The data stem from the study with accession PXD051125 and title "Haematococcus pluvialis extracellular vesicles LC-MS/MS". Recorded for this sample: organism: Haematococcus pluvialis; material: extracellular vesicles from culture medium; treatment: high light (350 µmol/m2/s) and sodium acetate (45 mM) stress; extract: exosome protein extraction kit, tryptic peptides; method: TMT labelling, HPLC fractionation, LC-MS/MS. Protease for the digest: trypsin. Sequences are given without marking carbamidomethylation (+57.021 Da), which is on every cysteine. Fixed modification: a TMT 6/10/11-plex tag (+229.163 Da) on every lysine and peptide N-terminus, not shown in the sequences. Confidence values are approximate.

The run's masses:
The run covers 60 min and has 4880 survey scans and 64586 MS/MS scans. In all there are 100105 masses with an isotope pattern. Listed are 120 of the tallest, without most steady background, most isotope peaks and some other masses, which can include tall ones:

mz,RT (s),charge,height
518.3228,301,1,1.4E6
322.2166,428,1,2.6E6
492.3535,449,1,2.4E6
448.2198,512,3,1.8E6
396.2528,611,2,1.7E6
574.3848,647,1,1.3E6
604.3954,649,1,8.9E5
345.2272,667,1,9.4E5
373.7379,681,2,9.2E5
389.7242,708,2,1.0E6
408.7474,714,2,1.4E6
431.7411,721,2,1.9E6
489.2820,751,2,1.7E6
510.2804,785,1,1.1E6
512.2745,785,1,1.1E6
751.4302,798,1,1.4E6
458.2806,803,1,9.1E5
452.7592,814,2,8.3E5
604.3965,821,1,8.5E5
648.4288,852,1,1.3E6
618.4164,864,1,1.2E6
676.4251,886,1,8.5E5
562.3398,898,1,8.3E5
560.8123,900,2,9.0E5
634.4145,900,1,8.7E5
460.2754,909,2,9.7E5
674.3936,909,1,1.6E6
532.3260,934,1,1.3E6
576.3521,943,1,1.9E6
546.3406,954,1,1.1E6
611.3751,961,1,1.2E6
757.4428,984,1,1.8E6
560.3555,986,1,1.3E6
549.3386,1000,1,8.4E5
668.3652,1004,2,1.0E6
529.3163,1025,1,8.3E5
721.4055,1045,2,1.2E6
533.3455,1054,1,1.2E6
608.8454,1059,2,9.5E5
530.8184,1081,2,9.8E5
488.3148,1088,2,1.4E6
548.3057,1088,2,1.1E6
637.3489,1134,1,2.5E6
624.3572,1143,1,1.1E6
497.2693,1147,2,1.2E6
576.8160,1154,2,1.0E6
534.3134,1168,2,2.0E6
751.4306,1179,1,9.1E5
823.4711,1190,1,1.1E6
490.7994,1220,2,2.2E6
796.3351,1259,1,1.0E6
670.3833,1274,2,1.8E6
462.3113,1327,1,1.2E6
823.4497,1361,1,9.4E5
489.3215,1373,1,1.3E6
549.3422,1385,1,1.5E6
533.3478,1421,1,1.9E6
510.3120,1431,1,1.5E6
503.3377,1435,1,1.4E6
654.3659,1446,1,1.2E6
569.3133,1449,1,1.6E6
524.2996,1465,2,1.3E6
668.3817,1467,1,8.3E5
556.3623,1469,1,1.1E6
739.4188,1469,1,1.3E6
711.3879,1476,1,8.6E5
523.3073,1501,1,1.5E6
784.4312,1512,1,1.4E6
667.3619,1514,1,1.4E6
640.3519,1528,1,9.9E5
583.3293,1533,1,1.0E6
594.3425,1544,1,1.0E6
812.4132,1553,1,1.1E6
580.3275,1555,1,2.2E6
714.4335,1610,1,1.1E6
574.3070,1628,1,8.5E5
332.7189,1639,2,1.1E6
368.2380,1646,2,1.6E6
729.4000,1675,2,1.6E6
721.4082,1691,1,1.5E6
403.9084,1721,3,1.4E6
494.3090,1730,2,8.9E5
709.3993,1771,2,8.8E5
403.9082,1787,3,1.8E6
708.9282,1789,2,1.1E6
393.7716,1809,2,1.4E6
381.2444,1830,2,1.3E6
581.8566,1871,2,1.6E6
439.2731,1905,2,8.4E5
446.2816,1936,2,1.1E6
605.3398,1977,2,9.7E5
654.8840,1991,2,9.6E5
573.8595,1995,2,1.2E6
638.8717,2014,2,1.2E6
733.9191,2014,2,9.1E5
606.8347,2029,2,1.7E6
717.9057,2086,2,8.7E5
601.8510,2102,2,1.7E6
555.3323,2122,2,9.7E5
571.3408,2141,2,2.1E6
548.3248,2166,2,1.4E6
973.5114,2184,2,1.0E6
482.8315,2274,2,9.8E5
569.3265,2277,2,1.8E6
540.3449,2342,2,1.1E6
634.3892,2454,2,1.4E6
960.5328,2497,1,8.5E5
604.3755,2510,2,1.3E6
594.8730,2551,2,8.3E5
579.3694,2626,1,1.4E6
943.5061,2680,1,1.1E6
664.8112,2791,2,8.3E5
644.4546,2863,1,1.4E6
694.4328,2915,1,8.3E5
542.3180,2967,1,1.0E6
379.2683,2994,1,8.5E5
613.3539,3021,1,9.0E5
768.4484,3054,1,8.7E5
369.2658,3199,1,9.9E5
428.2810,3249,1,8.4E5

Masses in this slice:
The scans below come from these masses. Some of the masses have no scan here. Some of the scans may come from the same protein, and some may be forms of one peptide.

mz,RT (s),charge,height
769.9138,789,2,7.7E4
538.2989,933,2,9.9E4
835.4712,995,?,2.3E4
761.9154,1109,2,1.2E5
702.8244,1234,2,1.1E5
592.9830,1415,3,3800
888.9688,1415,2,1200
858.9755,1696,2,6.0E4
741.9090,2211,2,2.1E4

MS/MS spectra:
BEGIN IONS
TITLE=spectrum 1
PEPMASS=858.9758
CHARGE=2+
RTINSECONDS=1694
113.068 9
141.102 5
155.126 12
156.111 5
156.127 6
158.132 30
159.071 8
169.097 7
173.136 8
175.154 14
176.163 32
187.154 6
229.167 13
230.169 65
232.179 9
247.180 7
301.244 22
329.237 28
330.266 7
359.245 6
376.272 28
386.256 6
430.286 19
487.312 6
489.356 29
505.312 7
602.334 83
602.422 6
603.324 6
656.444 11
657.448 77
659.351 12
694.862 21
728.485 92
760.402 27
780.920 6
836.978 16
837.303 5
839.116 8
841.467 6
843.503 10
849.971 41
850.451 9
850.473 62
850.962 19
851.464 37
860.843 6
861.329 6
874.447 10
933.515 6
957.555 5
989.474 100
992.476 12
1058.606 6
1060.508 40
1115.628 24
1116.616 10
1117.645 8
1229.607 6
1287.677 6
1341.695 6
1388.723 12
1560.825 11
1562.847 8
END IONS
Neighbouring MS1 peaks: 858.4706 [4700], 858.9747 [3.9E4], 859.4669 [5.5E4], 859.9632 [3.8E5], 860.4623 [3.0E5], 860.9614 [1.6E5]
What each peak is: 376.272 y1 +K; 489.356 y2 +L; 657.448 y4 +PA; 728.485 y5 +A; 843.503 y6 +D; 957.555 y7 +N; 1058.606 y8 +T; 1115.628 y9 +G; 1287.677 y11 +GD; 1388.723 y12 +T; 694.862 y12++; 329.237 b1 +V; 430.286 b2 +T; 487.312 b3 +G; 602.334 b4 +D; 659.351 b5 +G; 760.402 b6 +T; 874.447 b7 +N; 989.474 b8 +D; 1060.508 b9 +A; 1341.695 b12 +PAL; 359.245 y1-NH3; 301.244 a1; 849.971 p-H2O++; 850.473 p-NH3++; 141.102 internal-AP-CO; 169.097 internal-AP; 230.169 whole tag
Leading candidate: VTGDGTNDAPALK
How sure: 99%
Protein: P-type Ca(2+) transporter (HaLaN_05580, A0A699YLT4, Haematococcus lacustris)

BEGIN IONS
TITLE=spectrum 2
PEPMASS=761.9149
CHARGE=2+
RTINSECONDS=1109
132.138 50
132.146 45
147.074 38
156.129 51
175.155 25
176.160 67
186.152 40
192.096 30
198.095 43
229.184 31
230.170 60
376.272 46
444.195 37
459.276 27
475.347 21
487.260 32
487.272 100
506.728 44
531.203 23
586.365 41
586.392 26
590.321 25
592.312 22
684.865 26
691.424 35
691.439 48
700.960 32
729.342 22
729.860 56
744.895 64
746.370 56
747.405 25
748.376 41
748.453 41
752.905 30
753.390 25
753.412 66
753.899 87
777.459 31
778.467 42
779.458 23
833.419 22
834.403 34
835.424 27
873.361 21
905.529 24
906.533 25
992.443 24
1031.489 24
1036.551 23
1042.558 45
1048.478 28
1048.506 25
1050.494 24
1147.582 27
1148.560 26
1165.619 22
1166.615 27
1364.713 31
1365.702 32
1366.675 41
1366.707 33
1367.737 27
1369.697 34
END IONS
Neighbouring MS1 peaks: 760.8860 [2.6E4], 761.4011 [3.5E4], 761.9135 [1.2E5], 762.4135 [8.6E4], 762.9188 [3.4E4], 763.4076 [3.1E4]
What each peak is: 376.272 y1 +K; 475.347 y2 +V; 777.459 y5 +SSQ; 905.529 y6 +Q; 1036.551 y7 +M; 487.272 b2 +EQ; 746.370 b4 +MQ; 833.419 b5 +S; 1048.506 b7 +SQ; 1147.582 b8 +V; 586.365 y3-NH3; 729.342 b4-NH3; 459.276 a2; 590.321 a3; 752.905 p-H2O++; 753.412 p-NH3++; 230.170 whole tag; 906.533 y6 M+1
Leading candidate: EQMQSSQVK
How sure: 99%
Protein: P-type Ca(2+) transporter (HaLaN_05580, A0A699YLT4, Haematococcus lacustris)

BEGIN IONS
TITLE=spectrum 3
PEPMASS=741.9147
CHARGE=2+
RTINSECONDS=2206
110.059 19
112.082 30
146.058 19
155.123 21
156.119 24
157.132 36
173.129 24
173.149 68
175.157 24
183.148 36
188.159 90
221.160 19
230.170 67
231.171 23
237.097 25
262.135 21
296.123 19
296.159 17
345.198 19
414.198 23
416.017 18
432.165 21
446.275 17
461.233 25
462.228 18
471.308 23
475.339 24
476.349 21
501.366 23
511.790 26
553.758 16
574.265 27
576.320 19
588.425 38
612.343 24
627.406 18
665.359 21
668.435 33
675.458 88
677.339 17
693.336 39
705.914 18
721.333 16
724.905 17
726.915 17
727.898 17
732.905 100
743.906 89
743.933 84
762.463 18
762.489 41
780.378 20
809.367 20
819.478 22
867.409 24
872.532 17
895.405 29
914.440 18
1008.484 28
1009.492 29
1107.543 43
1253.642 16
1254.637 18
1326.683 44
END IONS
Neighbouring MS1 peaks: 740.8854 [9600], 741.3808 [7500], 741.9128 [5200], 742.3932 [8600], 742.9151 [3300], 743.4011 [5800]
What each peak is: 475.339 y2 +VK; 588.425 y3 +I; 675.458 y4 +S; 762.489 y5 +S; 345.198 b1 +D; 574.265 b3 +DN; 721.333 b4 +F; 895.405 b6 +SS; 1008.484 b7 +I; 1107.543 b8 +V; 446.275 y6-H2O++; 693.336 a4; 732.905 p-H2O++; 230.170 whole tag; 231.171 whole tag M+1; 1009.492 b7 M+1
Leading candidate: DDNFSSIVK
How sure: 99%
Protein: P-type Ca(2+) transporter (HaLaN_05580, A0A699YLT4, Haematococcus lacustris)

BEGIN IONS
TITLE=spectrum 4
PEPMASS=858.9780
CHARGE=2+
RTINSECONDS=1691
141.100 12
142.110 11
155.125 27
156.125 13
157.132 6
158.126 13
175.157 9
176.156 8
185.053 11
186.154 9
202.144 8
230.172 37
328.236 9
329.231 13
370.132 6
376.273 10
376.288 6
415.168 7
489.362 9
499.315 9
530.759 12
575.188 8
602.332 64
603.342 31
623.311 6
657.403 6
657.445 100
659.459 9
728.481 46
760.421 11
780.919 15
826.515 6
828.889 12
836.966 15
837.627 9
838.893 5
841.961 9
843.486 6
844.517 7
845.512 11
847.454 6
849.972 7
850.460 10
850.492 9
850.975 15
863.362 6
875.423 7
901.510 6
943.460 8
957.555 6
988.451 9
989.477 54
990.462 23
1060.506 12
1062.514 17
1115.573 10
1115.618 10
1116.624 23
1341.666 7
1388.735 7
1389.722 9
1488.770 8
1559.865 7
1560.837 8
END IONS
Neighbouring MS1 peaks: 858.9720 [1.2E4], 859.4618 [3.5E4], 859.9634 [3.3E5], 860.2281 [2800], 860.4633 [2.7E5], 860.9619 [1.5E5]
Same precursor as scan 1 and at about the same time. Recurring here: that scan's b12, y1, y2, y4, y5, y7, y9 and y12.
What each peak is: 376.273 y1 +K; 489.362 y2 +L; 657.445 y4 +PA; 728.481 y5 +A; 957.555 y7 +ND; 1115.618 y9 +GT; 1388.735 y12 +TGD; 602.332 b4; 989.477 b8; 1060.506 b9 +A; 1341.666 b12 +PAL; 849.972 p-H2O++; 850.460 p-NH3++
Leading candidate: VTGDGTNDAPALK
How sure: 99%
Protein: P-type Ca(2+) transporter (HaLaN_05580, A0A699YLT4, Haematococcus lacustris)

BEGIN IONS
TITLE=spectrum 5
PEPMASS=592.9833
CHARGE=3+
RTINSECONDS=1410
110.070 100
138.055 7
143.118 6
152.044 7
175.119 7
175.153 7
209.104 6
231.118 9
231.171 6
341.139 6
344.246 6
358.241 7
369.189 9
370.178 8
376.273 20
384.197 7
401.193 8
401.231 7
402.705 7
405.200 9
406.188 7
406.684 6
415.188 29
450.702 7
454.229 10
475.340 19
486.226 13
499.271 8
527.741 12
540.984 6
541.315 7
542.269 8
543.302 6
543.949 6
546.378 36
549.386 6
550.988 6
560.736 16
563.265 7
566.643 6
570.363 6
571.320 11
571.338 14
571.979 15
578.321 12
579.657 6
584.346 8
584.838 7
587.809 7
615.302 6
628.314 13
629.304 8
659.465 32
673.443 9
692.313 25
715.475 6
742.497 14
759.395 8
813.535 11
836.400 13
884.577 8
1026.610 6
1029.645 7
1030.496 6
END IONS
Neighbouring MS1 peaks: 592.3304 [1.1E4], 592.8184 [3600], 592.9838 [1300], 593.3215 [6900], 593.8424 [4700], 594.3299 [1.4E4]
What each peak is: 376.273 y1 +K; 475.340 y2 +V; 546.378 y3 +A; 659.465 y4 +L; 563.265 b3 +DAM[+15.9949]; 692.313 b4 +E; 415.188 b5++ +H; 450.702 b6++ +A; 486.226 b7++ +A; 742.497 y5-CH4SO; 813.535 y6-CH4SO; 884.577 y7-CH4SO; 499.271 b3-CH4SO; 628.314 b4-CH4SO; 406.188 b5-H2O++; 836.400 b6-CH4SO; 209.104 internal-HA; 110.070 imm H
Leading candidate: DAM[+15.9949]EHAAM[+15.9949]LAVK
How sure: 99%
Protein: 26S proteasome regulatory subunit (HaLaN_14079, A0A699Z5R5, Haematococcus lacustris)

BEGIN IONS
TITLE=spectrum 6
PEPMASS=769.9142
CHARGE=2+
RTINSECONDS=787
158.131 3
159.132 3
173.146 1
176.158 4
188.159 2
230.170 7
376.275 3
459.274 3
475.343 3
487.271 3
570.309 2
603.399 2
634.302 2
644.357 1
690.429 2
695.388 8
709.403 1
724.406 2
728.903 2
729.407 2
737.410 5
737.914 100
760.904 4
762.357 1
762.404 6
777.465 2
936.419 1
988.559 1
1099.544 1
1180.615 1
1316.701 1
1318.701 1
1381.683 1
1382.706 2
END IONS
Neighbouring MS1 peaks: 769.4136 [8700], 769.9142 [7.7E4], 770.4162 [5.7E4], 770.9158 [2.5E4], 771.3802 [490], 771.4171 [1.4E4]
Against scan 2, the neutral mass is about 16.00 Da heavier. Shared peaks include scan 2's b2, y1, y2 and y5. Shifted by that mass: scan 2's b4 to 762.357.
What each peak is: 376.275 y1 +K; 475.343 y2 +V; 603.399 y3 +Q; 690.429 y4 +S; 777.465 y5 +S; 1180.615 y8 +QM[+15.9949]Q; 487.271 b2 +EQ; 634.302 b3 +M[+15.9949]; 762.357 b4 +Q; 936.419 b6 +SS; 988.559 y7-CH4SO; 570.309 b3-CH4SO; 459.274 a2; 737.914 p-CH4SO++; 760.904 p-H2O++; 230.170 whole tag
Leading candidate: EQM[+15.9949]QSSQVK
How sure: 90%
Protein: P-type Ca(2+) transporter (HaLaN_05580, A0A699YLT4, Haematococcus lacustris)

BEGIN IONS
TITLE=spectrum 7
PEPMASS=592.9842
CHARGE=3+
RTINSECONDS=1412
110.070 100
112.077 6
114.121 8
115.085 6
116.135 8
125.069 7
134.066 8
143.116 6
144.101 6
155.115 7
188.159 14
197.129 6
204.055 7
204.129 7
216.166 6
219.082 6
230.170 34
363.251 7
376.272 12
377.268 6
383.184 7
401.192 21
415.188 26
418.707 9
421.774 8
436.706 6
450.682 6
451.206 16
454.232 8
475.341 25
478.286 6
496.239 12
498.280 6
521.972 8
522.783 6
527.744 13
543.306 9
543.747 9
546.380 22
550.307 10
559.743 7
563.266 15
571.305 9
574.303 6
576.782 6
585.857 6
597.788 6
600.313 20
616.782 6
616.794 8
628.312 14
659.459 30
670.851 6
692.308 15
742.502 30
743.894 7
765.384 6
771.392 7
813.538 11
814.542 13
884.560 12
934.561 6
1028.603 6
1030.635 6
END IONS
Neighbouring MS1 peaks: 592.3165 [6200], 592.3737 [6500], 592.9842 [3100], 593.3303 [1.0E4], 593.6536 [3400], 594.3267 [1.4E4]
Same precursor as scan 5 and at about the same time. Recurring here: that scan's b3, b4, b5++, y1, y2, y3 and y4.
What each peak is: 376.272 y1 +K; 475.341 y2 +V; 546.380 y3 +A; 659.459 y4 +L; 563.266 b3 +DAM[+15.9949]; 692.308 b4 +E; 415.188 b5++ +H; 559.743 b8++ +AAM[+15.9949]; 742.502 y5-CH4SO; 813.538 y6-CH4SO; 628.312 b4-CH4SO; 110.070 imm H; 230.170 whole tag
Leading candidate: DAM[+15.9949]EHAAM[+15.9949]LAVK
How sure: 99%
Protein: 26S proteasome regulatory subunit (HaLaN_14079, A0A699Z5R5, Haematococcus lacustris)

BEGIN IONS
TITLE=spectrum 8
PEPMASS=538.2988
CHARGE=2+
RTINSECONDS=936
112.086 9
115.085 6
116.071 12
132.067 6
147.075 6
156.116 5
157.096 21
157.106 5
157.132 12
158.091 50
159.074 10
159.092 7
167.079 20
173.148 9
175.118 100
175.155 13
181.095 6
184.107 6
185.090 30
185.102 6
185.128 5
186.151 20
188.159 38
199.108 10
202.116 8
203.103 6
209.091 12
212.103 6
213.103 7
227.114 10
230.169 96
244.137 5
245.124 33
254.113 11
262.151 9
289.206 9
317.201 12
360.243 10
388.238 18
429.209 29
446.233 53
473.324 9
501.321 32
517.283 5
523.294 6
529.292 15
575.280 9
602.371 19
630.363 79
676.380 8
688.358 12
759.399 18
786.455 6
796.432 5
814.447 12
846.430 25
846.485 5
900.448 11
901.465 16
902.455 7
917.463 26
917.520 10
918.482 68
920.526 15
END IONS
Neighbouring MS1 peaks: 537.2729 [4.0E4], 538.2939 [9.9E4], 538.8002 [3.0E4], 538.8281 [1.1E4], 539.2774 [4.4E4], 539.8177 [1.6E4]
What each peak is: 175.118 y1 +R; 262.151 y2 +S; 446.233 y4 +PS; 575.280 y5 +E; 688.358 y6 +L; 759.399 y7 +A; 317.201 b1 +S; 388.238 b2 +A; 501.321 b3 +L; 630.363 b4 +E; 814.447 b6 +PS; 157.106 y1-H2O; 158.091 y1-NH3; 244.137 y2-H2O; 245.124 y2-NH3; 429.209 y4-NH3; 796.432 b6-H2O; 289.206 a1; 360.243 a2; 473.324 a3; 602.371 a4; 786.455 a6; 529.292 p-H2O++; 157.096 internal-PS-CO; 157.132 internal-AL-CO; 167.079 internal-PS-H2O; 185.090 internal-PS; 185.128 internal-AL; 112.086 imm R-NH3; 230.169 whole tag; 159.092 y1-NH3 M+1
Leading candidate: SALEPSSR
How sure: 85%
Not ruled out: none of these [15%]
Protein: 26S proteasome regulatory subunit (HaLaN_14079, A0A699Z5R5, Haematococcus lacustris)

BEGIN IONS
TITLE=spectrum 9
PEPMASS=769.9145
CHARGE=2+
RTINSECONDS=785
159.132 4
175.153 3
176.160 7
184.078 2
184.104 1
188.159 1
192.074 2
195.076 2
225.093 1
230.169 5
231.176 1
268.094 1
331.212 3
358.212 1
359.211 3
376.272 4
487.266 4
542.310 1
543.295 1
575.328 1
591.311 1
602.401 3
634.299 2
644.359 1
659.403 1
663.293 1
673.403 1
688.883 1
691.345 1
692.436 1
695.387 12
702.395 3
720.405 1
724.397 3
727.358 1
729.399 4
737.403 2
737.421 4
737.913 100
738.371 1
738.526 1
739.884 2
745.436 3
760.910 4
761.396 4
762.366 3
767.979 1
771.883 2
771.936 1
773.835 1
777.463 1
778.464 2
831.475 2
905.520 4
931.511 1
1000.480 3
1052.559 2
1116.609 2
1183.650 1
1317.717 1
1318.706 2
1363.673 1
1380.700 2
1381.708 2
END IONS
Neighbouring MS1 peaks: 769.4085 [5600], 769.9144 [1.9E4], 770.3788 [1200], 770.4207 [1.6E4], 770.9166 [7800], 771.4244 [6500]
The same precursor as scan 6 and at about the same time. Shared peaks include that scan's b2, b3, b4, y1 and y5.
What each peak is: 376.272 y1 +K; 777.463 y5; 905.520 y6 +Q; 1052.559 y7 +M[+15.9949]; 359.211 b1 +E; 487.266 b2 +Q; 634.299 b3 +M[+15.9949]; 762.366 b4 +Q; 673.403 y4-NH3; 1116.609 y8-CH4SO; 1000.480 b7-CH4SO; 331.212 a1; 737.913 p-CH4SO++; 760.910 p-H2O++; 761.396 p-NH3++; 230.169 whole tag
Leading candidate: EQM[+15.9949]QSSQVK
How sure: 90%
Protein: P-type Ca(2+) transporter (HaLaN_05580, A0A699YLT4, Haematococcus lacustris)

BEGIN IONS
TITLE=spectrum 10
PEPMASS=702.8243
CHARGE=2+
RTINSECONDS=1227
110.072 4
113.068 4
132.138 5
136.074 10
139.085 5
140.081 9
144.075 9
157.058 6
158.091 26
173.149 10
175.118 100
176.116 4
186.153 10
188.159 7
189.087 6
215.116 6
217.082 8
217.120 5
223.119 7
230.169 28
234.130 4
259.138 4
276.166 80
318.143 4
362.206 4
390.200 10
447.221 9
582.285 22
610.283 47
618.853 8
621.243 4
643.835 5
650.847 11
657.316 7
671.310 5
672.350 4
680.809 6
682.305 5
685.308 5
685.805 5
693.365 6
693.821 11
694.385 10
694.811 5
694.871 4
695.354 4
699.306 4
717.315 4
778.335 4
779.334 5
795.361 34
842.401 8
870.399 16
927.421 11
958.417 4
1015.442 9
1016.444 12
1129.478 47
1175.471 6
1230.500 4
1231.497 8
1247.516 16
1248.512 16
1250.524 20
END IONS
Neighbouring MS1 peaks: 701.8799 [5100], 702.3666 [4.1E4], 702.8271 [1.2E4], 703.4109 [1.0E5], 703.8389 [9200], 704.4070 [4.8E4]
What each peak is: 175.118 y1 +R; 276.166 y2 +T; 795.361 y7; 958.417 y8 +Y; 1015.442 y9 +G; 390.200 b1 +C; 447.221 b2 +G; 610.283 b3 +Y; 870.399 b5 +PY; 927.421 b6 +G; 1129.478 b8 +SD; 158.091 y1-NH3; 259.138 y2-NH3; 778.335 y7-NH3; 362.206 a1; 582.285 a3; 842.401 a5; 693.821 p-H2O++; 189.087 internal-DT-CO; 217.082 internal-DT; 318.143 internal-GYP; 136.074 imm Y; 230.169 whole tag
Leading candidate: CGYPYGSDTR
How sure: 99%
Protein: P-type Ca(2+) transporter (HaLaN_05580, A0A699YLT4, Haematococcus lacustris)

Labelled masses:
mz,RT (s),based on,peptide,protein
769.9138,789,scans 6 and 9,EQM[+15.9949]QSSQVK,P-type Ca(2+) transporter (A0A699YLT4)
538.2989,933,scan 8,SALEPSSR,26S proteasome regulatory subunit (A0A699Z5R5)
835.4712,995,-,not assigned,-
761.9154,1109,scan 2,EQMQSSQVK,P-type Ca(2+) transporter (A0A699YLT4)
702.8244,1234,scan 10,CGYPYGSDTR,P-type Ca(2+) transporter (A0A699YLT4)
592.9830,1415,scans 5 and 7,DAM[+15.9949]EHAAM[+15.9949]LAVK,26S proteasome regulatory subunit (A0A699Z5R5)
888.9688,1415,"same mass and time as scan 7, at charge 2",DAM[+15.9949]EHAAM[+15.9949]LAVK,26S proteasome regulatory subunit (A0A699Z5R5)
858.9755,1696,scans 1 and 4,VTGDGTNDAPALK,P-type Ca(2+) transporter (A0A699YLT4)
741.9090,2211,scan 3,DDNFSSIVK,P-type Ca(2+) transporter (A0A699YLT4)

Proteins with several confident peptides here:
- Scans 1, 2, 3, 4, 6, 9 and 10: 4 peptides of P-type Ca(2+) transporter (HaLaN_05580, A0A699YLT4, Haematococcus lacustris). These scans cover residues 17-25, 232-244, 270-278 and 432-441 of its 691 residues.
- Scans 5, 7 and 8: 2 peptides of 26S proteasome regulatory subunit (HaLaN_14079, A0A699Z5R5, Haematococcus lacustris). These scans cover residues 62-73 and 96-103 of its 177 residues.